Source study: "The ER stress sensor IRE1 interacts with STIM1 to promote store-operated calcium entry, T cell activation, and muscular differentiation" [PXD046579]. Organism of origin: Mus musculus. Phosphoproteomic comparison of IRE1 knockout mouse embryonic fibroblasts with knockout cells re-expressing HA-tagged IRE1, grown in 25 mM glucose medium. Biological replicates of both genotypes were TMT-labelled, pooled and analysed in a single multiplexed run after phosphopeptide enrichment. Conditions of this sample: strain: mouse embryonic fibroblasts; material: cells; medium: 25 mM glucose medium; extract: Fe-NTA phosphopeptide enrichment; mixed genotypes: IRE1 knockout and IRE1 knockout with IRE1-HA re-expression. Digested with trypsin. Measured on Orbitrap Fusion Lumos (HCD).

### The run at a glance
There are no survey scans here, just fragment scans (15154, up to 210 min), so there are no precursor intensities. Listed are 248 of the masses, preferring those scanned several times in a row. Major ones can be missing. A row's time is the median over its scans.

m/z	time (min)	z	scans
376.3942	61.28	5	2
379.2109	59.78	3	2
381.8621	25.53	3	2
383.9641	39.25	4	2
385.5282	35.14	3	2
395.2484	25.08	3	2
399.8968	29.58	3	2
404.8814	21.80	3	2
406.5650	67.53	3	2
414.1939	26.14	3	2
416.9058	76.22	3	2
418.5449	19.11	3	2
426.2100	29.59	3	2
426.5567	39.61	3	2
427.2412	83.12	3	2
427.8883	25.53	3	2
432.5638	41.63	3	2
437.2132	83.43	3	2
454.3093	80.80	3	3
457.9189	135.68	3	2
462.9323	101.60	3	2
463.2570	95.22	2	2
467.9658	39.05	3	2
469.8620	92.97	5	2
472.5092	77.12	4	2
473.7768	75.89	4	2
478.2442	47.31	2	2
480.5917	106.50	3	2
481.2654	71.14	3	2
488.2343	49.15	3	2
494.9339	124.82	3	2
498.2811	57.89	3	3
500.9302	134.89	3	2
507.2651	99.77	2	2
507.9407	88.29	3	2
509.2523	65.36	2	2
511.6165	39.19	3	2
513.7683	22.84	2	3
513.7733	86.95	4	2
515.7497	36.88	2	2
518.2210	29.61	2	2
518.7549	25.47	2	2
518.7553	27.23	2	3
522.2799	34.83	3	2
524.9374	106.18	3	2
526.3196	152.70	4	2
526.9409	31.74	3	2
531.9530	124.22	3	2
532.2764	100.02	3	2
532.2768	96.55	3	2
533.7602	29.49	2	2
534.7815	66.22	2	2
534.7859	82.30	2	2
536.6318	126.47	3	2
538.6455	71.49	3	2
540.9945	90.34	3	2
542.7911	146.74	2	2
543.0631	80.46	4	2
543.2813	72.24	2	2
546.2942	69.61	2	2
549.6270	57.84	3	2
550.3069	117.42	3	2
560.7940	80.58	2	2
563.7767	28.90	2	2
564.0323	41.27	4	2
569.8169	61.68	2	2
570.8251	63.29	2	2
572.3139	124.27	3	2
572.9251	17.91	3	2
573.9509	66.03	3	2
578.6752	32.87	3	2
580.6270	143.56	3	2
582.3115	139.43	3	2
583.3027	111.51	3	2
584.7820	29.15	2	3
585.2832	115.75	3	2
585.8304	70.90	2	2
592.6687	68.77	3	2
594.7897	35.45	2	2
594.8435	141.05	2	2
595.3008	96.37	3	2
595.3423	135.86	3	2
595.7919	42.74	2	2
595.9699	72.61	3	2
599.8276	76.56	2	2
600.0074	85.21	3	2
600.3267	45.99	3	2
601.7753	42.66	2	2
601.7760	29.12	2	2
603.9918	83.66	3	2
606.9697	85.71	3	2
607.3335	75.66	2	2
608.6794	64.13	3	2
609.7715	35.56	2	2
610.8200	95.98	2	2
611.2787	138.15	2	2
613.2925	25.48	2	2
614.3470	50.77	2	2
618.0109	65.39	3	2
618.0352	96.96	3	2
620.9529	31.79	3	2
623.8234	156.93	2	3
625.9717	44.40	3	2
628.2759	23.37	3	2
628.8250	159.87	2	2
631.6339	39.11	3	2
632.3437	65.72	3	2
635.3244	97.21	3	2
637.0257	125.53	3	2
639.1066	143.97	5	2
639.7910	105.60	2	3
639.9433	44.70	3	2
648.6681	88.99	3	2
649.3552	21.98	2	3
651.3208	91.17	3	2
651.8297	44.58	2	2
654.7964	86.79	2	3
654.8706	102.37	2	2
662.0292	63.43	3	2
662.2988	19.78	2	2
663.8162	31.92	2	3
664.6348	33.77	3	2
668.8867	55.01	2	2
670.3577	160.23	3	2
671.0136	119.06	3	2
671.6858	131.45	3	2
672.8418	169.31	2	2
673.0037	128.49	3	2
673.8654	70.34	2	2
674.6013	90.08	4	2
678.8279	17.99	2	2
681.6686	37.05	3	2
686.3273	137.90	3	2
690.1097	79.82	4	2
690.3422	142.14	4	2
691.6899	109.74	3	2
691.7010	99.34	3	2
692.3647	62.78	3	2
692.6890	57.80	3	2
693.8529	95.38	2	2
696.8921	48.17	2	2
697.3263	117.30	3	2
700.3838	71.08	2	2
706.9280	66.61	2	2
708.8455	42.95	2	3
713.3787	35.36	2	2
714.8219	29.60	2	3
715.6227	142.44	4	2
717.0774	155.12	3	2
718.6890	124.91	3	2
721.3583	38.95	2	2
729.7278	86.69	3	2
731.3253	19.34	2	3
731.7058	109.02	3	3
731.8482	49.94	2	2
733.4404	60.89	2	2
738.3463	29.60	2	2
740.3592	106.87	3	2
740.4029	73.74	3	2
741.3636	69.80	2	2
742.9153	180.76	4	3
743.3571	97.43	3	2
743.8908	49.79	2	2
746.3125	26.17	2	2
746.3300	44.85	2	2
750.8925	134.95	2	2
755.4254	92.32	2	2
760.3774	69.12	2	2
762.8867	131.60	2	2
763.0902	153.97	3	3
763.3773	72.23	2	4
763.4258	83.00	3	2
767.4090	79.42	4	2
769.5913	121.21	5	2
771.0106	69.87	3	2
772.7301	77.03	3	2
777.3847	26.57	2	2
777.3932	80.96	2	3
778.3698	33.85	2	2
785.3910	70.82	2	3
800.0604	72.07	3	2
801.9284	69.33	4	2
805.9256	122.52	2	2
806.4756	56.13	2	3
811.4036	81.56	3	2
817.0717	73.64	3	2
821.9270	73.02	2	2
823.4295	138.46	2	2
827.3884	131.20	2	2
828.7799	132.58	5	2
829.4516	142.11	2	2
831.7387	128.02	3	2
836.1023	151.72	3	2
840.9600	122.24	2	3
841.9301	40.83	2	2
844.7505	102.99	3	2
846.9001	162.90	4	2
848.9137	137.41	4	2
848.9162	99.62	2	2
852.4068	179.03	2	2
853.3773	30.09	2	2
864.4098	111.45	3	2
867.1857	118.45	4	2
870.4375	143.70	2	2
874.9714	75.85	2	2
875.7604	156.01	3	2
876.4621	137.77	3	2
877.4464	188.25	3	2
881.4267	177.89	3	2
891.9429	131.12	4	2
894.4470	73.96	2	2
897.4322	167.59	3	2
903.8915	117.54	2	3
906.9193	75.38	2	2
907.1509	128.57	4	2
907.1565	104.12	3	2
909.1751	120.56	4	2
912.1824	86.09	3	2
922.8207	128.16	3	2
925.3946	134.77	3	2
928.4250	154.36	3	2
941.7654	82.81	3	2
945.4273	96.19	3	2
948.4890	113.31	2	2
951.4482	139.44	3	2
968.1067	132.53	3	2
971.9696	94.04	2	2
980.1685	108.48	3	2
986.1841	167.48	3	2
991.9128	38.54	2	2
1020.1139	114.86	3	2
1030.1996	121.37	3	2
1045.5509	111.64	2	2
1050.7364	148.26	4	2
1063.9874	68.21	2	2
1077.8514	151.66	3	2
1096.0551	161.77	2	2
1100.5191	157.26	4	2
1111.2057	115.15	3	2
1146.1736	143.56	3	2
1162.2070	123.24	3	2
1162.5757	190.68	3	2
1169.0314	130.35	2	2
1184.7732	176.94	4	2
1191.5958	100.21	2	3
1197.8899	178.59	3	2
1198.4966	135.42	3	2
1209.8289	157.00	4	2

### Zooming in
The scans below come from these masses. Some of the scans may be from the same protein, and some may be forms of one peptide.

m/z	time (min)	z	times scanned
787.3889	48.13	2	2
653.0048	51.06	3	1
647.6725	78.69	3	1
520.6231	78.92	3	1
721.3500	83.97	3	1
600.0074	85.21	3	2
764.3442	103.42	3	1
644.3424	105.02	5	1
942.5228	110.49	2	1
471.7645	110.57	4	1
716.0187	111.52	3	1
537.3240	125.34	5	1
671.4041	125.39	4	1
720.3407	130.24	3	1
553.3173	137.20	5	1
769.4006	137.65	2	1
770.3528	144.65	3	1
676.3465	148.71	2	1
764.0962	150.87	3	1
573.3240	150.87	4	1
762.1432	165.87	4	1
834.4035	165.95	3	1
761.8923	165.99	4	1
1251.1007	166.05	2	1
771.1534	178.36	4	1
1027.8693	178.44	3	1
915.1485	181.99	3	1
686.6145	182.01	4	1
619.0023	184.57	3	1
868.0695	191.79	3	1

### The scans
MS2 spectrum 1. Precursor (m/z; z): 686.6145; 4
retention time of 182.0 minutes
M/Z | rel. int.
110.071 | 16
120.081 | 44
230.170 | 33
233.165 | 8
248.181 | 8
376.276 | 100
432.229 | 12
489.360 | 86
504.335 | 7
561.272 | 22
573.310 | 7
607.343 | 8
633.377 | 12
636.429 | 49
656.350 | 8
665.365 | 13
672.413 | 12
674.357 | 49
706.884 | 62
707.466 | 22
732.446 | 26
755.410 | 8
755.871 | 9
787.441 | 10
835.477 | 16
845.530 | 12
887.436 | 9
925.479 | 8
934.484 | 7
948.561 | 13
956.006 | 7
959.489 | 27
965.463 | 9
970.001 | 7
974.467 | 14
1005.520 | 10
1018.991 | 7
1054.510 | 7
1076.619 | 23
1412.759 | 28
Fragment ions:
376.276: y1 +K(tmt)
489.360: y2 +L
636.429: y3 +F
707.466: y4 +A
432.229: b2 +(tmt)-SD
561.272: b3 +E
674.357: b4 +L
787.441: b5 +L
959.489: b7 +GD
665.365: b10²⁺ +LTR
755.871: b11²⁺ +T(ph)
1018.991: b17²⁺
1054.510: b18²⁺ +A
656.350: b4-H2O
1412.759: b11-H3PO4
706.884: b11-H3PO4²⁺
755.410: b12-H3PO4²⁺
887.436: b14-H2O²⁺
934.484: b16-H3PO4²⁺
974.467: b16-H2O²⁺
970.001: b17-H3PO4²⁺
1005.520: b18-H3PO4²⁺
120.081: F immonium
230.170: cleaved tag
Likeliest peptide: (tmt)-SDELLGDLTRT(ph)PPSSSAAFLK(tmt) 95%
From: Pleckstrin homology-like domain family B member 2 (Phldb2, Q8K1N2)

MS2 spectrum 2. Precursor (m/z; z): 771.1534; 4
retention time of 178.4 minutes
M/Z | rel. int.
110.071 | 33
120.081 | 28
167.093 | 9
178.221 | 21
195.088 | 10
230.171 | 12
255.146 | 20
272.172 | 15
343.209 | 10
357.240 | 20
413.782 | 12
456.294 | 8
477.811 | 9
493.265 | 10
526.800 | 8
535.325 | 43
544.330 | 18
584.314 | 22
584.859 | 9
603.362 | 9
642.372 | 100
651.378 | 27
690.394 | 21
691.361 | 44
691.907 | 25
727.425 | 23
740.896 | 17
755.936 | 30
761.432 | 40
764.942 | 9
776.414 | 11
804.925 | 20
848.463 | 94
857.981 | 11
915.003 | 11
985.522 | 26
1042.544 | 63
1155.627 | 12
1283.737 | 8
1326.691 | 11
Fragment ions:
272.172: y2 +PR
343.209: y3 +A
456.294: y4 +L
603.362: y5 +F
690.394: y6 +S
761.432: y7 +A
848.463: y8 +S
985.522: y9 +H
493.265: y9²⁺
1042.544: y10 +G
1155.627: y11 +L
1326.691: y13 +GN
526.800: b5²⁺
584.314: b6²⁺ +D
691.361: b8²⁺ +VD
740.896: b9²⁺ +V
776.414: b10²⁺ +A
804.925: b11²⁺ +G
255.146: y2-NH3
357.240: b3-H3PO4²⁺
413.782: b4-H3PO4²⁺
477.811: b5-H3PO4²⁺
535.325: b6-H3PO4²⁺
584.859: b7-H3PO4²⁺
1283.737: b8-H3PO4
642.372: b8-H3PO4²⁺
691.907: b9-H3PO4²⁺
727.425: b10-H3PO4²⁺
755.936: b11-H3PO4²⁺
857.981: b13-H3PO4²⁺
915.003: b14-H3PO4²⁺
167.093: GH-CO internal
195.088: GH internal
110.071: H immonium
120.081: F immonium
230.171: cleaved tag
Likeliest peptide: (tmt)-K(tmt)GS(ph)LQDVDVAGFGNLGHSASFLAPR 99%
From: Pleckstrin homology-like domain family B member 2 (Phldb2, Q8K1N2)

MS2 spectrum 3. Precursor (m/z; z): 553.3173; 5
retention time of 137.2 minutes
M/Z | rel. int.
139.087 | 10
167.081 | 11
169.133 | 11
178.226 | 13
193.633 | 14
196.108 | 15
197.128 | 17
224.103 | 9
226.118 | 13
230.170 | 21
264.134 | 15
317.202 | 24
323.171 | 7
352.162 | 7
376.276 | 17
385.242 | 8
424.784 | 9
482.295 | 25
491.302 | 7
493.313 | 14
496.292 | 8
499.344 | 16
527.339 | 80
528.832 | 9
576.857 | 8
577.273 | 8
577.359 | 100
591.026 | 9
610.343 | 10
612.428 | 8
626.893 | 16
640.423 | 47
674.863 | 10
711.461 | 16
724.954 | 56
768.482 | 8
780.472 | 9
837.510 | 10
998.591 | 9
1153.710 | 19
Fragment ions:
376.276: y1 +K(tmt)
491.302: y2 +D
424.784: y3²⁺ +K(tmt)
493.313: y4²⁺ +H
528.832: y5²⁺ +A
1153.710: y6 +P
577.359: y6²⁺
385.242: y6³⁺
626.893: y7²⁺ +V
724.954: y9²⁺ +PV
837.510: y11²⁺ +PQ
591.026: y12³⁺ +P
317.202: b1 +(tmt)-S
527.339: b3 +PL
640.423: b4 +L
711.461: b5 +A
768.482: b6 +G
780.472: y10-NH3²⁺
499.344: a3
612.428: a4
169.133: PV-CO internal
197.128: PV internal
226.118: PQ internal
323.171: PPQ internal
230.170: cleaved tag
Likeliest peptide: (tmt)-SPLLAGGS(ph)PPQPVVPAHK(tmt)DK(tmt) 99%
From: Nucleoporin NUP35 (Nup35, Q8R4R6)

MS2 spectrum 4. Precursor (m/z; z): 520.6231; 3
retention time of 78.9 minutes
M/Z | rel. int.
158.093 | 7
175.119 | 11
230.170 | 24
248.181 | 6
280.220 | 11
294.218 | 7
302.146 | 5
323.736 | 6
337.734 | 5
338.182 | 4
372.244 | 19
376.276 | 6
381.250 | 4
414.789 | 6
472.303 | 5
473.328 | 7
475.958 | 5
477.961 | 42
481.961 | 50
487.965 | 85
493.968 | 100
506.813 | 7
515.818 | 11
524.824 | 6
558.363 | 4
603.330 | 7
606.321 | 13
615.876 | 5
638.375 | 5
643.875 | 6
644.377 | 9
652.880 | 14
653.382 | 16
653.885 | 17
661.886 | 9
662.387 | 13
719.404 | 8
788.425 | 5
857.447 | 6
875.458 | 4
Fragment ions:
175.119: y1 +R
606.321: y6
719.404: y7 +I
294.218: b1²⁺ +(tmt)-K(tmt)
337.734: b2²⁺ +S
158.093: y1-NH3
302.146: y3-NH3
788.425: y8-H3PO4
875.458: y9-H3PO4
372.244: b3-H3PO4²⁺
472.303: b5-H3PO4²⁺
515.818: b6-H3PO4²⁺
615.876: b8-H3PO4²⁺
487.965: p-H3PO4³⁺
230.170: cleaved tag
Likeliest peptide: (tmt)-K(tmt)SS(ph)ISSISGR 95%
From: Pleckstrin homology-like domain family B member 2 (Phldb2, Q8K1N2)

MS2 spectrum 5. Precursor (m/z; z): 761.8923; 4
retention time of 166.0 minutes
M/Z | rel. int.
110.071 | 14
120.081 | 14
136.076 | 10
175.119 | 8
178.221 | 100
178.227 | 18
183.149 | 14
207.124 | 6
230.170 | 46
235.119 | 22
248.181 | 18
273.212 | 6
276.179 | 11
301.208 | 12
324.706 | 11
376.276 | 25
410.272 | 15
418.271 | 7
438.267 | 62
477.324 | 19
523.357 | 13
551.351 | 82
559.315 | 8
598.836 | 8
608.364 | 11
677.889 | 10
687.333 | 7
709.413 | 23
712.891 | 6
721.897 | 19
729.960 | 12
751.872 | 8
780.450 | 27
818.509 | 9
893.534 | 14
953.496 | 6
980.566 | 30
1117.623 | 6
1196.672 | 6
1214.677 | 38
Fragment ions:
376.276: y1 +K(tmt)
477.324: y2 +T
608.364: y3 +M
709.413: y4 +T
780.450: y5 +A
893.534: y6 +L
980.566: y7 +S
1117.623: y8 +H
559.315: y8²⁺
1214.677: y9 +P
301.208: b1 +(tmt)-A
438.267: b2 +H
551.351: b3 +L
276.179: b3²⁺
324.706: b4²⁺ +P
818.509: b6 +LG
1196.672: y9-H2O
598.836: y9-H2O²⁺
273.212: a1
410.272: a2
523.357: a3
207.124: PH-CO internal
235.119: PH internal
110.071: H immonium
230.170: cleaved tag
Likeliest peptide: (tmt)-AHLPLGQS(ph)NSC(cam)GSVLPHSLATMTK(tmt) 40%; alternatively (tmt)-AHLPLGQSNSC(cam)GS(ph)VLPHSLATMTK(tmt) 30%; alternatively (tmt)-AHLPLGQSNS(ph)C(cam)GSVLPHSLATMTK(tmt) 30%
The doubt is over which residue is modified.
From: Pleckstrin homology-like domain family B member 2 (Phldb2, Q8K1N2)

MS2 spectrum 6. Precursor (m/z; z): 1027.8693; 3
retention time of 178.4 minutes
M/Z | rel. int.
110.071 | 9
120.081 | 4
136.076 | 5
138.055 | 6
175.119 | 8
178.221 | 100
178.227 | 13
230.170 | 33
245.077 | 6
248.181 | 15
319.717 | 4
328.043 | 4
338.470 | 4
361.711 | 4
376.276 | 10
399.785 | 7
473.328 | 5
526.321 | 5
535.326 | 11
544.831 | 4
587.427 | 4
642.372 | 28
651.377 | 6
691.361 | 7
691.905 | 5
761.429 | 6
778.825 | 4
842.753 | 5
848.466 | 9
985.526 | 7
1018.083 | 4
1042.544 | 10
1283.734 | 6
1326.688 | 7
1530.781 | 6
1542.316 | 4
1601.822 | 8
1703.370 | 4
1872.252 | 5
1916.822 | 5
Same neutral mass as scan 2, in a different charge state and at about the same time. Recurring here: scan 2's b8²⁺, y7, y8, y9, y10 and y13.
Fragment ions:
175.119: y1 +R
761.429: y7
848.466: y8 +S
985.526: y9 +H
1042.544: y10 +G
1326.688: y13 +GNL
1530.781: y15 +GF
1601.822: y16 +A
587.427: b1 +(tmt)-K(tmt)
691.361: b8²⁺
535.326: b6-H3PO4²⁺
1283.734: b8-H3PO4
642.372: b8-H3PO4²⁺
691.905: b9-H3PO4²⁺
110.071: H immonium
120.081: F immonium
230.170: cleaved tag
Likeliest peptide: (tmt)-K(tmt)GS(ph)LQDVDVAGFGNLGHSASFLAPR 90%
From: Pleckstrin homology-like domain family B member 2 (Phldb2, Q8K1N2)

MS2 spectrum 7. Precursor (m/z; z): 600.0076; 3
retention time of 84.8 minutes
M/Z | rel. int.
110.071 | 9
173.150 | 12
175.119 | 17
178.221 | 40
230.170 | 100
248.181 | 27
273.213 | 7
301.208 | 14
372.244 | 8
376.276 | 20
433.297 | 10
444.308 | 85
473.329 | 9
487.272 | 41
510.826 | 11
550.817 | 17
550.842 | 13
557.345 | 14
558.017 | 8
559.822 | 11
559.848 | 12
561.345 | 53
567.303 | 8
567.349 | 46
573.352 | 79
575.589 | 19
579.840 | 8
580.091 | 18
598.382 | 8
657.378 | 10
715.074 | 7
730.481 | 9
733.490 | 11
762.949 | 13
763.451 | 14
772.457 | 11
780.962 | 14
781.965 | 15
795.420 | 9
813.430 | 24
Fragment ions:
376.276: y1 +K(tmt)
433.297: y2 +G
444.308: y4²⁺ +PK(tmt)
301.208: b1 +(tmt)-A
372.244: b2 +A
487.272: b3 +D
657.378: b5 +LG
550.842: y7-H3PO4²⁺
813.430: b7-H3PO4
273.213: a1
567.349: p-H3PO4³⁺
230.170: cleaved tag
Likeliest peptide: (tmt)-AADLGSS(ph)PK(tmt)GK(tmt) 60%; alternatively (tmt)-AADLGS(ph)SPK(tmt)GK(tmt) 35%
The doubt is over which residue is modified.
From: Microcephalin (Mcph1, Q7TT79)

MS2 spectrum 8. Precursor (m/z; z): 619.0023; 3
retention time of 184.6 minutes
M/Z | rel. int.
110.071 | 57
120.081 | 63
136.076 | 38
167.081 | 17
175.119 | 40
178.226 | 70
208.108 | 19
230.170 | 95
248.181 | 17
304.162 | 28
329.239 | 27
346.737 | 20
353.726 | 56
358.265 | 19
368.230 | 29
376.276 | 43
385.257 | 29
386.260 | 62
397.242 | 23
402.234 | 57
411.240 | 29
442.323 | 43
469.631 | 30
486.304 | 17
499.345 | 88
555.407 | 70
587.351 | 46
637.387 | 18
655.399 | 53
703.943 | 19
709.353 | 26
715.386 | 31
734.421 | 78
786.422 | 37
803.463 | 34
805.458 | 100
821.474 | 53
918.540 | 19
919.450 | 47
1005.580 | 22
Fragment ions:
175.119: y1 +R
385.257: y3 +PI
486.304: y4 +T
587.351: y5 +T
734.421: y6 +F
805.458: y7 +A
918.540: y8 +L
1005.580: y9 +S
386.260: b2 +(tmt)-GV
499.345: b3 +L
368.230: y3-NH3
655.399: b5-H3PO4
919.450: b7-H2O
358.265: a2
120.081: F immonium
230.170: cleaved tag
Likeliest peptide: (tmt)-GVLSS(ph)PSLAFTTPIR 65%; alternatively (tmt)-GVLS(ph)SPSLAFTTPIR 35%
The doubt is over which residue is modified.
From: Nucleoporin NUP35 (Nup35, Q8R4R6)

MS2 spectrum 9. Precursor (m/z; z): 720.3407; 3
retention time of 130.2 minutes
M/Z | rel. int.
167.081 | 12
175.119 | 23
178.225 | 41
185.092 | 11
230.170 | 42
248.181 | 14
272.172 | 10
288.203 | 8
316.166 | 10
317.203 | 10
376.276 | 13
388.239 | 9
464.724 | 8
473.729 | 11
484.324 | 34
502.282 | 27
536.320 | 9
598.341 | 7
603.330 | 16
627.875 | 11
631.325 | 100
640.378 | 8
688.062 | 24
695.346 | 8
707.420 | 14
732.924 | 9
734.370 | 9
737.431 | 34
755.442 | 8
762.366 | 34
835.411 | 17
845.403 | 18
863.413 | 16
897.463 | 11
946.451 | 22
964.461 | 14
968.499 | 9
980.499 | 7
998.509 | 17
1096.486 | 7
Fragment ions:
175.119: y1 +R
288.203: y2 +L
484.324: y4 +PV
835.411: y7 +PSS(ph)
1096.486: y9 +TC(cam)
317.203: b1 +(tmt)-S
388.239: b2 +A
502.282: b3 +N
631.325: b4 +E
762.366: b5 +M
863.413: b6 +T
964.461: b7 +T
640.378: y6-H3PO4
737.431: y7-H3PO4
897.463: y8-H3PO4
998.509: y9-H3PO4
845.403: b6-H2O
946.451: b7-H2O
603.330: a4
734.370: a5
167.081: PS-H2O internal
185.092: PS internal
230.170: cleaved tag
Likeliest peptide: (tmt)-SANEMTTVTC(cam)PSS(ph)PVLR 90%; alternatively (tmt)-SANEMTTVTC(cam)PS(ph)SPVLR 10%
The doubt is over which residue is modified.
From: Microcephalin (Mcph1, Q7TT79)

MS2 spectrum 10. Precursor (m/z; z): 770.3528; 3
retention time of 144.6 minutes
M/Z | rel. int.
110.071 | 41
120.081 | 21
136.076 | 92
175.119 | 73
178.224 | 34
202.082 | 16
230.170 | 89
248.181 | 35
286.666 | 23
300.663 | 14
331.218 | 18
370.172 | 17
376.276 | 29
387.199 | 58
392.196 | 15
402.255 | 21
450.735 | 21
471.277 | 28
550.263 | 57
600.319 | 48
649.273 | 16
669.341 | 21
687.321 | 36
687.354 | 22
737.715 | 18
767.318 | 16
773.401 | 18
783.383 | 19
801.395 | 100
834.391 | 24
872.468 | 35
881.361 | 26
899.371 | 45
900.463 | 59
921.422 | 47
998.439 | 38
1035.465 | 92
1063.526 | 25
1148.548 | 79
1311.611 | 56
Fragment ions:
175.119: y1 +R
387.199: y3 +PD
550.263: y4 +Y
687.321: y5 +H
834.391: y6 +F
921.422: y7 +S
1035.465: y8 +N
1148.548: y9 +L
1311.611: y10 +Y
331.218: b1 +(tmt)-T
402.255: b2 +A
899.371: b6
998.439: b7 +V
370.172: y3-NH3
471.277: b3-H3PO4
600.319: b4-H3PO4
687.354: b5-H3PO4
767.318: b5-H2O
801.395: b6-H3PO4
881.361: b6-H2O
900.463: b7-H3PO4
1063.526: b8-H3PO4
202.082: SN internal
110.071: H immonium
120.081: F immonium
136.076: Y immonium
230.170: cleaved tag
Likeliest peptide: (tmt)-TAS(ph)ESNVYLNSFHYPDR 99%
From: Pleckstrin homology-like domain family B member 2 (Phldb2, Q8K1N2)

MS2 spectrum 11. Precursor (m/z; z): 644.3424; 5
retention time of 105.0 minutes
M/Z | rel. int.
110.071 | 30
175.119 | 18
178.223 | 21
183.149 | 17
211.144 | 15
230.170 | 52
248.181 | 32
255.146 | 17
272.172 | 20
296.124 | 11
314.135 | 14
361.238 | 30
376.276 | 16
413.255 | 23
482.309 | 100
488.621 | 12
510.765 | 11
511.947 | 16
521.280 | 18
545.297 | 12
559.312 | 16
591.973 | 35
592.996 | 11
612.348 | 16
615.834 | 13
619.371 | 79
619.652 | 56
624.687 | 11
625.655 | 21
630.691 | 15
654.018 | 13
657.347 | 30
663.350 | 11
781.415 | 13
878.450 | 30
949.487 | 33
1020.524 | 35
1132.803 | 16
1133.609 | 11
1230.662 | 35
Fragment ions:
175.119: y1 +R
272.172: y2 +P
482.309: y4 +PL
619.371: y5 +H
878.450: y8 +GSD
949.487: y9 +A
1020.524: y10 +A
510.765: y10²⁺
1133.609: y11 +L
1230.662: y12 +P
615.834: y12²⁺
361.238: b4²⁺
781.415: b11²⁺
521.280: b11³⁺
591.973: b13³⁺ +PD
625.655: b14³⁺ +T
663.350: b15³⁺ +L
255.146: y2-NH3
183.149: LP-CO internal
211.144: LP internal
296.124: PDT-H2O internal
314.135: PDT internal
110.071: H immonium
230.170: cleaved tag
Likeliest peptide: (tmt)-HVVRPPPRS(ph)PEPDTLPLAAGSDHPLPR 98%
From: F-box/LRR-repeat protein 19 (Fbxl19, Q6PB97)

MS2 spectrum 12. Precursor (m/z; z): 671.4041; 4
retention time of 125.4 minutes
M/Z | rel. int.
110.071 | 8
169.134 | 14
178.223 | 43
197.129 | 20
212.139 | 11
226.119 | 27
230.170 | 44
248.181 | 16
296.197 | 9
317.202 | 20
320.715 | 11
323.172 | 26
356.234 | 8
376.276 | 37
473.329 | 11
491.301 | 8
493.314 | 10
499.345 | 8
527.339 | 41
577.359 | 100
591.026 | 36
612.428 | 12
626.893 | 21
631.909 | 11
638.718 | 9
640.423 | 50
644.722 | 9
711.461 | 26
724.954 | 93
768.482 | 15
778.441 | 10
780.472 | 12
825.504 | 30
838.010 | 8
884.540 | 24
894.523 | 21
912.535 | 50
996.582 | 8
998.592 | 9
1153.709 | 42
Relative to scan 3, this peptide measures about 79.96 Da lighter. The peaks in common include scan 3's y1, y2, y4²⁺, y6, y6²⁺, y7²⁺, y9²⁺ and y12³⁺.
Fragment ions:
376.276: y1 +K(tmt)
491.301: y2 +D
493.314: y4²⁺ +HK(tmt)
1153.709: y6 +PA
577.359: y6²⁺
626.893: y7²⁺ +V
724.954: y9²⁺ +PV
591.026: y12³⁺ +PPQ
317.202: b1 +(tmt)-S
527.339: b3 +PL
640.423: b4 +L
711.461: b5 +A
768.482: b6 +G
825.504: b7 +G
912.535: b8 +S
780.472: y10-NH3²⁺
894.523: b8-H2O
499.345: a3
612.428: a4
884.540: a8
169.134: PV-CO internal
197.129: PV internal
226.119: PQ internal
296.197: PVV internal
323.172: PPQ internal
778.441: PAHK(tmt)D internal
110.071: H immonium
230.170: cleaved tag
Likeliest peptide: (tmt)-SPLLAGGSPPQPVVPAHK(tmt)DK(tmt) 99%
From: Nucleoporin NUP35 (Nup35, Q8R4R6)

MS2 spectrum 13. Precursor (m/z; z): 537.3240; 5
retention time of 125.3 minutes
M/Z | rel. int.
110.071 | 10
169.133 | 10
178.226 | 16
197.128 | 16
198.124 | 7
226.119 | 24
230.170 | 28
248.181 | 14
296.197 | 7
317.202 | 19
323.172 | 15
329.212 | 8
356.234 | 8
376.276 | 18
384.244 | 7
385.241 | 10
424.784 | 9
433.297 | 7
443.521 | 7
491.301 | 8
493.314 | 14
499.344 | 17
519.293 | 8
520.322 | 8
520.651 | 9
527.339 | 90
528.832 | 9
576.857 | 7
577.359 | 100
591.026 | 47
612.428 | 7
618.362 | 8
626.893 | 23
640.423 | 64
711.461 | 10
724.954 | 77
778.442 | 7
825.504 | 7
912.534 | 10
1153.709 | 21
The same neutral mass as scan 12, at another charge and at about the same time. Recurring here: that scan's y1, y2, y4²⁺, y6, y6²⁺, y7²⁺, y9²⁺ and y12³⁺.
Fragment ions:
376.276: y1 +K(tmt)
491.301: y2 +D
424.784: y3²⁺ +K(tmt)
493.314: y4²⁺ +H
329.212: y4³⁺
528.832: y5²⁺ +A
1153.709: y6 +P
577.359: y6²⁺
385.241: y6³⁺
626.893: y7²⁺ +V
724.954: y9²⁺ +PV
591.026: y12³⁺ +PPQ
317.202: b1 +(tmt)-S
527.339: b3 +PL
640.423: b4 +L
711.461: b5 +A
825.504: b7 +GG
912.534: b8 +S
520.322: y5-NH3²⁺
499.344: a3
612.428: a4
169.133: PV-CO internal
197.128: PV internal
198.124: PQ-CO internal
226.119: PQ internal
296.197: PVV internal
323.172: PPQ internal
519.293: PPQPV internal
618.362: PPQPVV internal
778.442: PAHK(tmt)D internal
110.071: H immonium
230.170: cleaved tag
Likeliest peptide: (tmt)-SPLLAGGSPPQPVVPAHK(tmt)DK(tmt) 99%
From: Nucleoporin NUP35 (Nup35, Q8R4R6)

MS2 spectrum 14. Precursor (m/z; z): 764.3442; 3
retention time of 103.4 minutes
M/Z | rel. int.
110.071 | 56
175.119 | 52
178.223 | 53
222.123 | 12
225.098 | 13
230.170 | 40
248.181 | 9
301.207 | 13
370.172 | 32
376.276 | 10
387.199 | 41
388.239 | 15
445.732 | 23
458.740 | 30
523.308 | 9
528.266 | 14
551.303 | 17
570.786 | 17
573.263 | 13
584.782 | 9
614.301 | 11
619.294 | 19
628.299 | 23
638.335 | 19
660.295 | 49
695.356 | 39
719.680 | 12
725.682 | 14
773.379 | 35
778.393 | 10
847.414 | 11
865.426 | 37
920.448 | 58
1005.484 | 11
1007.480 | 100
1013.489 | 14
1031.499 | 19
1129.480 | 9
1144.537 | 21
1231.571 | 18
Fragment ions:
175.119: y1 +R
387.199: y3 +PD
573.263: y5 +GE
660.295: y6 +S
773.379: y7 +I
920.448: y8 +F
1007.480: y9 +S
1144.537: y10 +H
1231.571: y11 +S
301.207: b1 +(tmt)-A
388.239: b2 +S
551.303: b3 +Y
638.335: b4 +S
695.356: b5 +G
370.172: y3-NH3
778.393: b6-H2O
865.426: b7-H3PO4
1129.480: b9-H2O
523.308: a3
225.098: SH internal
110.071: H immonium
230.170: cleaved tag
Likeliest peptide: (tmt)-ASYSGTS(ph)PSHSFISGEPDR 80%; alternatively (tmt)-ASYSGT(ph)SPSHSFISGEPDR 20%
The doubt is over which residue is modified.
From: Pleckstrin homology-like domain family B member 2 (Phldb2, Q8K1N2)

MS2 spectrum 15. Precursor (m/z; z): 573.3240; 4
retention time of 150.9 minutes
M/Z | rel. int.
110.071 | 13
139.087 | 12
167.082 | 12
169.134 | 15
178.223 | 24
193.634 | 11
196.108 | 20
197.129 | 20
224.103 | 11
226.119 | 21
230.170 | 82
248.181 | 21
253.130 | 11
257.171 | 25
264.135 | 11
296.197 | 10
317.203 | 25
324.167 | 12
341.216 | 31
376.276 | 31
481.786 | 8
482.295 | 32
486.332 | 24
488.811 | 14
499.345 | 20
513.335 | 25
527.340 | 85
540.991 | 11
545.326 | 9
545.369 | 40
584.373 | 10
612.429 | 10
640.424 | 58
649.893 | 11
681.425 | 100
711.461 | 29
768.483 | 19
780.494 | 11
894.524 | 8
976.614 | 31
Against scan 3, the neutral mass is about 472.28 Da lighter. The peaks in common include that scan's b1, b3, b4, b5, b6 and y1. Shifted by that mass, divided by the ion's charge: that scan's y4²⁺ to 257.171 (y2²⁺ here), y6 to 681.425 (y4 here), y6²⁺ to 341.216 (y4²⁺ here), y9²⁺ to 488.811 (y7²⁺ here).
Fragment ions:
376.276: y1 +K(tmt)
513.335: y2 +H
257.171: y2²⁺
584.373: y3 +A
681.425: y4 +P
341.216: y4²⁺
780.494: y5 +V
976.614: y7 +PV
488.811: y7²⁺
649.893: y10²⁺ +PPQ
317.203: b1 +(tmt)-S
527.340: b3 +PL
640.424: b4 +L
711.461: b5 +A
768.483: b6 +G
894.524: b8-H3PO4
499.345: a3
612.429: a4
169.134: PV-CO internal
197.129: PV internal
226.119: PQ internal
296.197: PVV internal
110.071: H immonium
230.170: cleaved tag
Likeliest peptide: (tmt)-SPLLAGGS(ph)PPQPVVPAHK(tmt) 99%
From: Nucleoporin NUP35 (Nup35, Q8R4R6)

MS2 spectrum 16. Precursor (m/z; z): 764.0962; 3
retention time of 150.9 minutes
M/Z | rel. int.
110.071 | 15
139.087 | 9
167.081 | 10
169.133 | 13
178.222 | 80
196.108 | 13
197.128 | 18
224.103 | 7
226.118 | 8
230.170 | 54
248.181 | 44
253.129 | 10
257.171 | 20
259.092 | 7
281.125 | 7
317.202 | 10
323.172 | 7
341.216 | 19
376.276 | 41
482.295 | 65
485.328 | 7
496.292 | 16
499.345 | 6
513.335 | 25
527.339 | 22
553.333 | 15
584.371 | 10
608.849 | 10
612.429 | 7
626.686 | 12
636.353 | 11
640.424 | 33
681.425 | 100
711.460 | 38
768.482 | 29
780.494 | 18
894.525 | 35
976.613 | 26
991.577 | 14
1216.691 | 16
Same neutral mass as scan 15, in a different charge state and at about the same time. The peaks in common include that scan's y1, y2, y2²⁺, y3, y4, y4²⁺, y5 and y7.
Fragment ions:
376.276: y1 +K(tmt)
513.335: y2 +H
257.171: y2²⁺
584.371: y3 +A
681.425: y4 +P
341.216: y4²⁺
780.494: y5 +V
976.613: y7 +PV
317.202: b1 +(tmt)-S
527.339: b3 +PL
640.424: b4 +L
711.460: b5 +A
768.482: b6 +G
894.525: b8-H3PO4
991.577: b9-H3PO4
1216.691: b11-H3PO4
499.345: a3
612.429: a4
169.133: PV-CO internal
197.128: PV internal
226.118: PQ internal
323.172: PPQ internal
110.071: H immonium
230.170: cleaved tag
Likeliest peptide: (tmt)-SPLLAGGS(ph)PPQPVVPAHK(tmt) 99%
From: Nucleoporin NUP35 (Nup35, Q8R4R6)

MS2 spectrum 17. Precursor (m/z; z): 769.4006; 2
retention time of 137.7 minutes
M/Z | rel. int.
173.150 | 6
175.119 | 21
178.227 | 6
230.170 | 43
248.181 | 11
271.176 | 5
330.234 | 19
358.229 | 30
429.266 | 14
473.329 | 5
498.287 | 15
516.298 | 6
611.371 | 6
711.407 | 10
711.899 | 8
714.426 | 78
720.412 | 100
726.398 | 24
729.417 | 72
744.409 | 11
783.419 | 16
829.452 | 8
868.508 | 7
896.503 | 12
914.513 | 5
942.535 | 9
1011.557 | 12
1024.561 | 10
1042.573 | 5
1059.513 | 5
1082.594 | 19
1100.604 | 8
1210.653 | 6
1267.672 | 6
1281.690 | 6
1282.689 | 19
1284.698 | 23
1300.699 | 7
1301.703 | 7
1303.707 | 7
Fragment ions:
175.119: y1 +R
714.426: y6
829.452: y7 +D
942.535: y8 +L
358.229: b1 +(tmt)-Q
429.266: b2 +A
271.176: y2-NH3
1011.557: y9-H3PO4
1082.594: y10-H3PO4
498.287: b3-H3PO4
611.371: b4-H3PO4
726.398: b5-H3PO4
783.419: b6-H3PO4
896.503: b7-H3PO4
1024.561: b8-H3PO4
330.234: a1
720.412: p-H3PO4²⁺
230.170: cleaved tag
Likeliest peptide: (tmt)-QAS(ph)LDGLQQLR 99%
From: TBC1 domain family member 25 (Tbc1d25, A1A5B6)

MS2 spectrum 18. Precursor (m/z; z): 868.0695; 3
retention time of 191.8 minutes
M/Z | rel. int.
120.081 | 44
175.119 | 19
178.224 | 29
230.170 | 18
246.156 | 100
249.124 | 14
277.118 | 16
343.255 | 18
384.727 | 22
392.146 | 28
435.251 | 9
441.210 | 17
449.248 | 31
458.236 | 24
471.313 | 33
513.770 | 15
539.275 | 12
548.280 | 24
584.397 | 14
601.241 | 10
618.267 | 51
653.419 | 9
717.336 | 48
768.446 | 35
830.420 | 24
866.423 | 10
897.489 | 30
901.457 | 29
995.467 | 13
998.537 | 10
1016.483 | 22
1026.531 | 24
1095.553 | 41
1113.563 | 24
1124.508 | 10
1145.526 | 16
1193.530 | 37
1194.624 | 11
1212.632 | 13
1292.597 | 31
Fragment ions:
175.119: y1 +R
246.156: y2 +A
458.236: y4 +PD
618.267: y5 +C(cam)
717.336: y6 +V
830.420: y7 +L
901.457: y8 +A
1016.483: y9 +D
1145.526: y10 +E
1292.597: y11 +F
343.255: b1 +(tmt)-L
471.313: b2 +Q
584.397: b3 +L
866.423: b5 +S(ph)D
995.467: b6 +E
1124.508: b7 +E
441.210: y4-NH3
601.241: y5-NH3
653.419: b4-H3PO4
768.446: b5-H3PO4
897.489: b6-H3PO4
1026.531: b7-H3PO4
1113.563: b8-H3PO4
1193.530: b8-H2O
1212.632: b9-H3PO4
249.124: FE-CO internal
277.118: FE internal
392.146: FED internal
120.081: F immonium
230.170: cleaved tag
Likeliest peptide: (tmt)-LQLS(ph)DEESVFEDALVC(cam)PDAR 99%
From: Pleckstrin homology-like domain family B member 2 (Phldb2, Q8K1N2)

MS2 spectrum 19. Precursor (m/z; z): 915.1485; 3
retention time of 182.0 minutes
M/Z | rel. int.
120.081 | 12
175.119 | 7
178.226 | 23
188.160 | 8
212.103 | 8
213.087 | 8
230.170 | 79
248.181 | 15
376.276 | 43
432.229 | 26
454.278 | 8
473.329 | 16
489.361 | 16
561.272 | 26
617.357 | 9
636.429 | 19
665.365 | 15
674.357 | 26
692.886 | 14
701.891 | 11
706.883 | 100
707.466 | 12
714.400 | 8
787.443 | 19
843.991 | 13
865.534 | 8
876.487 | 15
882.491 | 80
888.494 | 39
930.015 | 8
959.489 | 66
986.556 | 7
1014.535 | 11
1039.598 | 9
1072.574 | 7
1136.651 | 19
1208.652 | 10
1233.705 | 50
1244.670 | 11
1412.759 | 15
The same neutral mass as scan 1, at another charge and at about the same time. The peaks in common include that scan's b4, b5, b7, b10²⁺, y1, y2, y3 and y4.
Fragment ions:
376.276: y1 +K(tmt)
489.361: y2 +L
636.429: y3 +F
707.466: y4 +A
865.534: y6 +SA
1039.598: y8 +SS
1136.651: y9 +P
1233.705: y10 +P
617.357: y10²⁺
432.229: b2 +(tmt)-SD
561.272: b3 +E
674.357: b4 +L
787.443: b5 +L
959.489: b7 +GD
1072.574: b8 +L
665.365: b10²⁺ +TR
843.991: y14-H3PO4²⁺
930.015: y16-H3PO4²⁺
986.556: y17-H3PO4²⁺
1412.759: b11-H3PO4
706.883: b11-H3PO4²⁺
882.491: p-H3PO4³⁺
120.081: F immonium
230.170: cleaved tag
Likeliest peptide: (tmt)-SDELLGDLTRT(ph)PPSSSAAFLK(tmt) 98%
From: Pleckstrin homology-like domain family B member 2 (Phldb2, Q8K1N2)

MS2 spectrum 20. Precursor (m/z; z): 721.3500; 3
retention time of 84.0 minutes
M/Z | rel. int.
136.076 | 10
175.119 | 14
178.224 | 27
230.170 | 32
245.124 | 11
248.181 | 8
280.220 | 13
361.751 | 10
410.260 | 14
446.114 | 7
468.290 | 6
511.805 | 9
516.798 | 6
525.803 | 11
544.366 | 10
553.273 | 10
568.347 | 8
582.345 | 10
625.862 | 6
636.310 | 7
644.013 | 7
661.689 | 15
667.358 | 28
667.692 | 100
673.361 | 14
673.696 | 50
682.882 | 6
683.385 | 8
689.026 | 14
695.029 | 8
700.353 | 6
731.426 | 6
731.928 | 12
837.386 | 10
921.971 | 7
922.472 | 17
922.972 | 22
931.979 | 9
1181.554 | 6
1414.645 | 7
Fragment ions:
175.119: y1 +R
553.273: y5
245.124: y2-NH3
636.310: y6-CH4SO
837.386: y8-CH4SO
1181.554: y12-CH4SO
410.260: b3-H3PO4²⁺
525.803: b6-H3PO4²⁺
582.345: b7-H3PO4²⁺
625.862: b8-H3PO4²⁺
682.882: b9-H3PO4²⁺
136.076: Y immonium
230.170: cleaved tag
683.385: b9-H3PO4²⁺ 13C
Likeliest peptide: (tmt)-K(tmt)YS(ph)GSSLSNM(ox)GAYSR 85%; alternatively (tmt)-K(tmt)YSGSS(ph)LSNM(ox)GAYSR 10%; alternatively (tmt)-K(tmt)YSGS(ph)SLSNM(ox)GAYSR 5%
The doubt is over which residue is modified.
From: Pleckstrin homology-like domain family B member 2 (Phldb2, Q8K1N2)

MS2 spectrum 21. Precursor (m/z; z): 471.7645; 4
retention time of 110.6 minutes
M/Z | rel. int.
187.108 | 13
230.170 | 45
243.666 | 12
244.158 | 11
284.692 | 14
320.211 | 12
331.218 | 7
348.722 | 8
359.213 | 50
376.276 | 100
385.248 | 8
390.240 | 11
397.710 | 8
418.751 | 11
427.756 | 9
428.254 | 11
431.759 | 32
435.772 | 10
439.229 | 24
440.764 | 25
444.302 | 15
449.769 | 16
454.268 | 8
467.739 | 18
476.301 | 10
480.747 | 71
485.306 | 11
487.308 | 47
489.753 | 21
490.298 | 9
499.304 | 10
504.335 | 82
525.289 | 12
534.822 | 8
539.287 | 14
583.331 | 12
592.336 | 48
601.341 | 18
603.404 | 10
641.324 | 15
Fragment ions:
376.276: y1 +K(tmt)
504.335: y2 +Q
603.404: y3 +V
397.710: b5²⁺
641.324: b10²⁺
487.308: y2-NH3
244.158: y2-NH3²⁺
601.341: y10-NH3²⁺
284.692: b3-H3PO4²⁺
320.211: b4-H3PO4²⁺
348.722: b5-H3PO4²⁺
439.229: b6-H2O²⁺
449.769: b7-H3PO4²⁺
489.753: b7-H2O²⁺
499.304: b8-H3PO4²⁺
539.287: b8-H2O²⁺
534.822: b9-H3PO4²⁺
592.336: b10-H3PO4²⁺
230.170: cleaved tag
Likeliest peptide: (tmt)-RLS(ph)AGTTVADVQK(tmt) 99%
From: Pleckstrin homology-like domain family B member 2 (Phldb2, Q8K1N2)

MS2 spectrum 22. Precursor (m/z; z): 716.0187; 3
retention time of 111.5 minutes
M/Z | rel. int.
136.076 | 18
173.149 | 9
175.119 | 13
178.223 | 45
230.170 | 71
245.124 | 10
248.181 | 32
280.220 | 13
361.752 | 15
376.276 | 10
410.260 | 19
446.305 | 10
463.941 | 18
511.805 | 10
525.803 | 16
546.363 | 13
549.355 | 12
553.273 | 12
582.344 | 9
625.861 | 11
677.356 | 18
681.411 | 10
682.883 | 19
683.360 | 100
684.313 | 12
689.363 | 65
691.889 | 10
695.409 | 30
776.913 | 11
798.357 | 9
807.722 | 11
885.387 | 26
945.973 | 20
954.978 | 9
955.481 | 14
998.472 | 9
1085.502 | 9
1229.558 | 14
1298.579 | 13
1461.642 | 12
Fragment ions:
175.119: y1 +R
553.273: y5
684.313: y6 +M
798.357: y7 +N
885.387: y8 +S
998.472: y9 +L
1085.502: y10 +S
1229.558: y12 +GS
245.124: y2-NH3
1298.579: y13-H3PO4
1461.642: y14-H3PO4
410.260: b3-H3PO4²⁺
525.803: b6-H3PO4²⁺
582.344: b7-H3PO4²⁺
625.861: b8-H3PO4²⁺
682.883: b9-H3PO4²⁺
776.913: b11-H3PO4²⁺
683.360: p-H3PO4³⁺
136.076: Y immonium
230.170: cleaved tag
Likeliest peptide: (tmt)-K(tmt)YS(ph)GSSLSNMGAYSR 98%
From: Pleckstrin homology-like domain family B member 2 (Phldb2, Q8K1N2)

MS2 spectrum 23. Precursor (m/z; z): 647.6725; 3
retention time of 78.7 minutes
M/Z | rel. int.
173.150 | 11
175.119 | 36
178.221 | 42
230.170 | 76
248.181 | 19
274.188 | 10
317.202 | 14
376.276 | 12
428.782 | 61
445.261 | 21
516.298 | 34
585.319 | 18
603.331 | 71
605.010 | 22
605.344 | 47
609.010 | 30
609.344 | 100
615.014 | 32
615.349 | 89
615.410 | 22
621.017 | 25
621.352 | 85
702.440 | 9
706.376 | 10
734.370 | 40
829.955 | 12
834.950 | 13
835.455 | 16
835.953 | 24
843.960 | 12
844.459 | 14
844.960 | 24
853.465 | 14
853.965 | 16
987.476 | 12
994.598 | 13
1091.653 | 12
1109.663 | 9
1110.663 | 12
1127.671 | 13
Fragment ions:
175.119: y1 +R
274.188: y2 +V
428.782: y5²⁺ +PK(tmt)Q
317.202: b1 +(tmt)-S
445.261: b3 +GA
516.298: b4 +A
603.331: b5 +S
734.370: b6 +M
1109.663: y8-H3PO4
585.319: b5-H2O
987.476: b9-H3PO4
706.376: a6
615.014: p-H3PO4³⁺
230.170: cleaved tag
1110.663: y8-H3PO4 13C
Likeliest peptide: (tmt)-SGAASMPSS(ph)PK(tmt)QVR 75%; alternatively (tmt)-SGAASMPS(ph)SPK(tmt)QVR 20%
The doubt is over which residue is modified.
From: Pleckstrin homology-like domain family B member 2 (Phldb2, Q8K1N2)

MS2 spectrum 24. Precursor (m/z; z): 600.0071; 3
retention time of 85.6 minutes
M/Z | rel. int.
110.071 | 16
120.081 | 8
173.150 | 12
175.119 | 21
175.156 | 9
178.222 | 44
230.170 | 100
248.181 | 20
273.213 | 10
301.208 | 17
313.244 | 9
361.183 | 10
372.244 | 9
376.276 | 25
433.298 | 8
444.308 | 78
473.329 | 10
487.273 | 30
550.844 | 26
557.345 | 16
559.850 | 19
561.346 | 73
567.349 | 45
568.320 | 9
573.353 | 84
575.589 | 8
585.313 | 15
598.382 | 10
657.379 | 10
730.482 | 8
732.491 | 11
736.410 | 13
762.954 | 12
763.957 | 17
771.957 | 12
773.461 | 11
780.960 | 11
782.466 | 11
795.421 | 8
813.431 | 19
Fragment ions:
376.276: y1 +K(tmt)
433.298: y2 +G
444.308: y4²⁺ +PK(tmt)
301.208: b1 +(tmt)-A
372.244: b2 +A
487.273: b3 +D
657.379: b5 +LG
550.844: y7-H3PO4²⁺
813.431: b7-H3PO4
273.213: a1
567.349: p-H3PO4³⁺
230.170: cleaved tag
Likeliest peptide: (tmt)-AADLGSS(ph)PK(tmt)GK(tmt) 60%; alternatively (tmt)-AADLGS(ph)SPK(tmt)GK(tmt) 35%
The doubt is over which residue is modified.
From: Microcephalin (Mcph1, Q7TT79)

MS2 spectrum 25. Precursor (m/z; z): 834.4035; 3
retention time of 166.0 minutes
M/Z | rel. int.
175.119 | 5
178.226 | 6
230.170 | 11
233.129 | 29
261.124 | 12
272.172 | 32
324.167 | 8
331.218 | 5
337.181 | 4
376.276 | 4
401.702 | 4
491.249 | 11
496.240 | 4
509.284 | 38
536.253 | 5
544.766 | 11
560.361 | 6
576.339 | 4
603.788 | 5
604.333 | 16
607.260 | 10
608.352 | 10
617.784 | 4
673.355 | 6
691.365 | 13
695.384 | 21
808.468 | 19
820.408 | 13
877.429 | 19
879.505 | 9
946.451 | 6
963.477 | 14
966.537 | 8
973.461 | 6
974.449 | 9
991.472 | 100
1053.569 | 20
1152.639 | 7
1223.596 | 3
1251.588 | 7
Fragment ions:
175.119: y1 +R
272.172: y2 +P
607.260: y5 +PAS(ph)
331.218: b1 +(tmt)-T
491.249: b2 +C(cam)
604.333: b3 +L
691.365: b4 +S
820.408: b5 +E
877.429: b6 +G
991.472: b7 +N
1251.588: b9 +PY
509.284: y5-H3PO4
608.352: y6-H3PO4
695.384: y7-H3PO4
808.468: y8-H3PO4
879.505: y9-H3PO4
966.537: y10-H3PO4
1053.569: y11-H3PO4
1152.639: y12-H3PO4
673.355: b4-H2O
973.461: b7-H2O
974.449: b7-NH3
576.339: a3
963.477: a7
1223.596: a9
233.129: PY-CO internal
261.124: PY internal
230.170: cleaved tag
Likeliest peptide: (tmt)-TC(cam)LSEGNPYVSSALSVPAS(ph)PR 99%
From: Pleckstrin homology-like domain family B member 2 (Phldb2, Q8K1N2)

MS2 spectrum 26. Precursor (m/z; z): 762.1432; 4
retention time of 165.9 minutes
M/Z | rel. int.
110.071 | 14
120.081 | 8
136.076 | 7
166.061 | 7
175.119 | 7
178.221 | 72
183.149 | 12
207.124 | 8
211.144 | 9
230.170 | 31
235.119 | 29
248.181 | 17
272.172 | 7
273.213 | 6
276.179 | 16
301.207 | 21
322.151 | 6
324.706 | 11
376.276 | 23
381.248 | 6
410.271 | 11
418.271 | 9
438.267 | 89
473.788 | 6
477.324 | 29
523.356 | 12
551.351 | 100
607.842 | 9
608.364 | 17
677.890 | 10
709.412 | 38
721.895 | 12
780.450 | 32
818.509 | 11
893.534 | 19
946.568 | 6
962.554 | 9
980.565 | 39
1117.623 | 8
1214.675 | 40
Fragment ions:
376.276: y1 +K(tmt)
477.324: y2 +T
608.364: y3 +M
709.412: y4 +T
780.450: y5 +A
893.534: y6 +L
980.565: y7 +S
1117.623: y8 +H
1214.675: y9 +P
607.842: y9²⁺
301.207: b1 +(tmt)-A
438.267: b2 +H
551.351: b3 +L
276.179: b3²⁺
324.706: b4²⁺ +P
381.248: b5²⁺ +L
818.509: b6 +G
946.568: b7 +Q
473.788: b7²⁺
962.554: y7-H2O
273.213: a1
410.271: a2
523.356: a3
183.149: LP-CO internal
207.124: PH-CO internal
211.144: LP internal
235.119: PH internal
322.151: PHS internal
110.071: H immonium
230.170: cleaved tag
Likeliest peptide: (tmt)-AHLPLGQS(ph)NSC(cam)GSVLPHSLATMTK(tmt) picked at isotope +1 35%; alternatively (tmt)-AHLPLGQSNSC(cam)GS(ph)VLPHSLATMTK(tmt) picked at isotope +1 30%; alternatively (tmt)-AHLPLGQSNS(ph)C(cam)GSVLPHSLATMTK(tmt) picked at isotope +1 30%
The doubt is over which residue is modified.
From: Pleckstrin homology-like domain family B member 2 (Phldb2, Q8K1N2)

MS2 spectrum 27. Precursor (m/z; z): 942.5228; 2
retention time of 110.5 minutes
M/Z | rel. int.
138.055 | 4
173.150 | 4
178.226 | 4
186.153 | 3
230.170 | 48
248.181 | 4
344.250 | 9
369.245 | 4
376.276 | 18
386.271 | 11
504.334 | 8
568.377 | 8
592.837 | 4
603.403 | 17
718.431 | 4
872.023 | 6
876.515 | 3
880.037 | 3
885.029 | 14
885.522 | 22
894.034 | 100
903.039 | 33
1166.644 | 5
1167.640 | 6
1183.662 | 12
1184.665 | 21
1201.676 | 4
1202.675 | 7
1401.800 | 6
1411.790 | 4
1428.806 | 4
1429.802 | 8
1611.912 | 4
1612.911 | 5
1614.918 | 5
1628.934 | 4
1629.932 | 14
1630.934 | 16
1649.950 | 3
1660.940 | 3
The same neutral mass as scan 21, in a different charge state and at about the same time. Shared peaks include scan 21's y1, y2 and y3.
Fragment ions:
376.276: y1 +K(tmt)
504.334: y2 +Q
603.403: y3 +V
718.431: y4 +D
386.271: b1 +(tmt)-R
568.377: b3-H3PO4
1183.662: b10-H3PO4
230.170: cleaved tag
Likeliest peptide: (tmt)-RLS(ph)AGTTVADVQK(tmt) 55%; alternatively (tmt)-RLSAGTT(ph)VADVQK(tmt) 25%; alternatively (tmt)-RLSAGT(ph)TVADVQK(tmt) 20%
The doubt is over which residue is modified.
From: Pleckstrin homology-like domain family B member 2 (Phldb2, Q8K1N2)

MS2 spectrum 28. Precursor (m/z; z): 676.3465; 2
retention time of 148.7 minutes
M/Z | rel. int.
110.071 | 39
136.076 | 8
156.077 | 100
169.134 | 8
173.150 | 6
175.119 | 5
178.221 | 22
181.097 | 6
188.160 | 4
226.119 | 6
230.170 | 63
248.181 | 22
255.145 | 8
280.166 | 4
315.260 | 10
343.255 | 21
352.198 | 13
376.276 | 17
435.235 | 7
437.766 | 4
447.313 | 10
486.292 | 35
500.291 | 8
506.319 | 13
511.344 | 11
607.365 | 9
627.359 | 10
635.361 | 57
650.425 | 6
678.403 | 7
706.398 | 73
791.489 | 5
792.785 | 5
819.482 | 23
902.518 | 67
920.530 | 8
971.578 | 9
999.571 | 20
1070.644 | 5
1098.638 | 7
Fragment ions:
156.077: y1 +H
255.145: y2 +V
352.198: y3 +P
343.255: b1 +(tmt)-L
506.319: b2 +Y
635.361: b3 +E
706.398: b4 +A
819.482: b5 +L
435.235: y4-H3PO4
902.518: b6-H3PO4
999.571: b7-H3PO4
1098.638: b8-H3PO4
315.260: a1
607.365: a3
678.403: a4
791.489: a5
627.359: p-H3PO4²⁺
110.071: H immonium
136.076: Y immonium
230.170: cleaved tag
Likeliest peptide: (tmt)-LYEALT(ph)PVH 99%
From: Cleavage and polyadenylation specificity factor subunit 3 (Cpsf3, Q9QXK7)

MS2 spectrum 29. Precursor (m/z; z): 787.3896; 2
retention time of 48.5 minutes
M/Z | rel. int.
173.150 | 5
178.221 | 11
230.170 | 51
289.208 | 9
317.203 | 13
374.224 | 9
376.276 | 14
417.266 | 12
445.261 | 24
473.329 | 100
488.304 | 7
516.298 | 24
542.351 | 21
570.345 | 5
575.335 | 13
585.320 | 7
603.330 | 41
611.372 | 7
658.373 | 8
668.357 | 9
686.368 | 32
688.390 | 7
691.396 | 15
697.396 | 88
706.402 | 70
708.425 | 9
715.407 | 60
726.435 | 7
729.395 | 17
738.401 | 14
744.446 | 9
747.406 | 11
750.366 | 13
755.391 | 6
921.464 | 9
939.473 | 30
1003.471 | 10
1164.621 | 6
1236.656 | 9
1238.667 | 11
Fragment ions:
376.276: y1 +K(tmt)
473.329: y2 +P
317.203: b1 +(tmt)-S
374.224: b2 +G
445.261: b3 +A
516.298: b4 +A
603.330: b5 +S
750.366: b6 +M(ox)
542.351: y3-H3PO4
726.435: y5-H3PO4
585.320: b5-H2O
686.368: b6-CH4SO
1003.471: b9-H3PO4
289.208: a1
417.266: a3
488.304: a4
575.335: a5
738.401: p-H3PO4²⁺
755.391: p-CH4SO²⁺
230.170: cleaved tag
Likeliest peptide: (tmt)-SGAASM(ox)PSS(ph)PK(tmt) 95%
From: Pleckstrin homology-like domain family B member 2 (Phldb2, Q8K1N2)

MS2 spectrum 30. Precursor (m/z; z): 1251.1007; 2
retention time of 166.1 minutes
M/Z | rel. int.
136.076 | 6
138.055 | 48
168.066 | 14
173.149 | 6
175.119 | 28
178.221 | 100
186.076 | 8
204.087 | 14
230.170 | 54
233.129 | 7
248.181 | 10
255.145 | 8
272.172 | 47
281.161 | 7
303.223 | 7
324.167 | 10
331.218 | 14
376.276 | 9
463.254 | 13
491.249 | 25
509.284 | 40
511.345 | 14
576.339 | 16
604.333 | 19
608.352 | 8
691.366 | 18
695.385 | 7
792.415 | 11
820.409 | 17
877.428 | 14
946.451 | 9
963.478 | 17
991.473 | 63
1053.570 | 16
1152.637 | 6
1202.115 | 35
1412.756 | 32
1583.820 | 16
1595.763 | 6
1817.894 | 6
Same neutral mass as scan 25, at another charge and at about the same time. Shared peaks include that scan's b2, b3, b4, b5, b6, b7, y1 and y2.
Fragment ions:
175.119: y1 +R
272.172: y2 +P
331.218: b1 +(tmt)-T
491.249: b2 +C(cam)
604.333: b3 +L
691.366: b4 +S
820.409: b5 +E
877.428: b6 +G
991.473: b7 +N
1595.763: b13
255.145: y2-NH3
509.284: y5-H3PO4
608.352: y6-H3PO4
695.385: y7-H3PO4
1053.570: y11-H3PO4
1152.637: y12-H3PO4
1412.756: y14-H3PO4
1583.820: y16-H3PO4
792.415: y16-H3PO4²⁺
303.223: a1
463.254: a2
576.339: a3
963.478: a7
1202.115: p-H3PO4²⁺
136.076: Y immonium
230.170: cleaved tag
Likeliest peptide: (tmt)-TC(cam)LSEGNPYVSSALSVPAS(ph)PR 99%
From: Pleckstrin homology-like domain family B member 2 (Phldb2, Q8K1N2)

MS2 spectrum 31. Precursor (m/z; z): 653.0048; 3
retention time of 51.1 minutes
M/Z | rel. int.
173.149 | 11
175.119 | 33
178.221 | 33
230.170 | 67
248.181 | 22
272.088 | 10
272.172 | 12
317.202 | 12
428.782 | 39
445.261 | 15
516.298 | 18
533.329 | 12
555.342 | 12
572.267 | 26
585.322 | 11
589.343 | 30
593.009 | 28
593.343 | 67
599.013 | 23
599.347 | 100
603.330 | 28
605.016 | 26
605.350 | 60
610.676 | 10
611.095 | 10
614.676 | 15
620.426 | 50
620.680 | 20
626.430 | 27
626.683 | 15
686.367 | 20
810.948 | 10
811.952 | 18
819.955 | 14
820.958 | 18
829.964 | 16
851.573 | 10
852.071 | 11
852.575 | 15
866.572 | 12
Compared with scan 29, the neutral mass is about 383.23 Da heavier. The peaks in common include that scan's b1, b3, b4 and b5.
Fragment ions:
175.119: y1 +R
428.782: y5²⁺
317.202: b1 +(tmt)-S
445.261: b3 +GA
516.298: b4 +A
603.330: b5 +S
585.322: b5-H2O
686.367: b6-CH4SO
230.170: cleaved tag
Likeliest peptide: (tmt)-SGAASM(ox)PSS(ph)PK(tmt)QVR 75%; alternatively (tmt)-SGAASM(ox)PS(ph)SPK(tmt)QVR 20%
The doubt is over which residue is modified.
From: Pleckstrin homology-like domain family B member 2 (Phldb2, Q8K1N2)

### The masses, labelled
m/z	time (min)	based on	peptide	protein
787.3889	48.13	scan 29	(tmt)-SGAASM(ox)PSS(ph)PK(tmt)	Phldb2
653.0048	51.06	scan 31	(tmt)-SGAASM(ox)PSS(ph)PK(tmt)QVR (site uncertain)	Phldb2
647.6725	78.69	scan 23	(tmt)-SGAASMPSS(ph)PK(tmt)QVR (site uncertain)	Phldb2
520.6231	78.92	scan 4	(tmt)-K(tmt)SS(ph)ISSISGR	Phldb2
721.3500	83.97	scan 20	(tmt)-K(tmt)YS(ph)GSSLSNM(ox)GAYSR (site uncertain)	Phldb2
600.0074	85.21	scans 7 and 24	(tmt)-AADLGSS(ph)PK(tmt)GK(tmt) (site uncertain)	Mcph1
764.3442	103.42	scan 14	(tmt)-ASYSGTS(ph)PSHSFISGEPDR (site uncertain)	Phldb2
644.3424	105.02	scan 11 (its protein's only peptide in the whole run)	(tmt)-HVVRPPPRS(ph)PEPDTLPLAAGSDHPLPR	Fbxl19 (rests on one peptide)
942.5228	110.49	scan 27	(tmt)-RLS(ph)AGTTVADVQK(tmt) (site uncertain)	Phldb2
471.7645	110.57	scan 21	(tmt)-RLS(ph)AGTTVADVQK(tmt)	Phldb2
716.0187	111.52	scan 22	(tmt)-K(tmt)YS(ph)GSSLSNMGAYSR	Phldb2
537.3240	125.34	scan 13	(tmt)-SPLLAGGSPPQPVVPAHK(tmt)DK(tmt)	Nup35
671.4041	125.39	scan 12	(tmt)-SPLLAGGSPPQPVVPAHK(tmt)DK(tmt)	Nup35
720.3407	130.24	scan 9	(tmt)-SANEMTTVTC(cam)PSS(ph)PVLR (site uncertain)	Mcph1
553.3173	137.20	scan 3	(tmt)-SPLLAGGS(ph)PPQPVVPAHK(tmt)DK(tmt)	Nup35
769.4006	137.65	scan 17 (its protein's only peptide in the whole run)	(tmt)-QAS(ph)LDGLQQLR	Tbc1d25 (rests on one peptide)
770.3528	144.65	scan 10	(tmt)-TAS(ph)ESNVYLNSFHYPDR	Phldb2
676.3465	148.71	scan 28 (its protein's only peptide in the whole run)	(tmt)-LYEALT(ph)PVH	Cpsf3 (rests on one peptide)
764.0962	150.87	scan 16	(tmt)-SPLLAGGS(ph)PPQPVVPAHK(tmt)	Nup35
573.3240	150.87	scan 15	(tmt)-SPLLAGGS(ph)PPQPVVPAHK(tmt)	Nup35
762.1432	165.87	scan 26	(tmt)-AHLPLGQS(ph)NSC(cam)GSVLPHSLATMTK(tmt) picked at isotope +1 (site uncertain)	Phldb2
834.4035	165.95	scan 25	(tmt)-TC(cam)LSEGNPYVSSALSVPAS(ph)PR	Phldb2
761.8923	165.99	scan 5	(tmt)-AHLPLGQS(ph)NSC(cam)GSVLPHSLATMTK(tmt) (site uncertain)	Phldb2
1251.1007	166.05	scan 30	(tmt)-TC(cam)LSEGNPYVSSALSVPAS(ph)PR	Phldb2
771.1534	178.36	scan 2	(tmt)-K(tmt)GS(ph)LQDVDVAGFGNLGHSASFLAPR	Phldb2
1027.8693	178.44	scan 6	(tmt)-K(tmt)GS(ph)LQDVDVAGFGNLGHSASFLAPR	Phldb2
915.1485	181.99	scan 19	(tmt)-SDELLGDLTRT(ph)PPSSSAAFLK(tmt)	Phldb2
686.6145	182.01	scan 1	(tmt)-SDELLGDLTRT(ph)PPSSSAAFLK(tmt)	Phldb2
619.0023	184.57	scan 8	(tmt)-GVLSS(ph)PSLAFTTPIR (site uncertain)	Nup35
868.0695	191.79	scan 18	(tmt)-LQLS(ph)DEESVFEDALVC(cam)PDAR	Phldb2

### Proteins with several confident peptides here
- Scans 1, 2, 4, 5, 6, 10, 14, 18, 19, 20, 21, 22, 23, 25, 26, 27, 29, 30 and 31: 12 peptides of Pleckstrin homology-like domain family B member 2 (Phldb2, Q8K1N2). These scans cover residues 195-208, 239-253, 315-335, 353-371, 409-418, 463-475, 483-502, 508-532, 536-556, 921-944 and 974-990 of its 1249 residues.
- Scans 3, 8, 12, 13, 15 and 16: 3 peptides of Nucleoporin NUP35 (Nup35, Q8R4R6). These scans cover residues 66-85 and 254-268 of its 325 residues.
- Scans 7, 9 and 24: 2 peptides of Microcephalin (Mcph1, Q7TT79). These scans cover residues 248-264 and 352-362 of its 822 residues.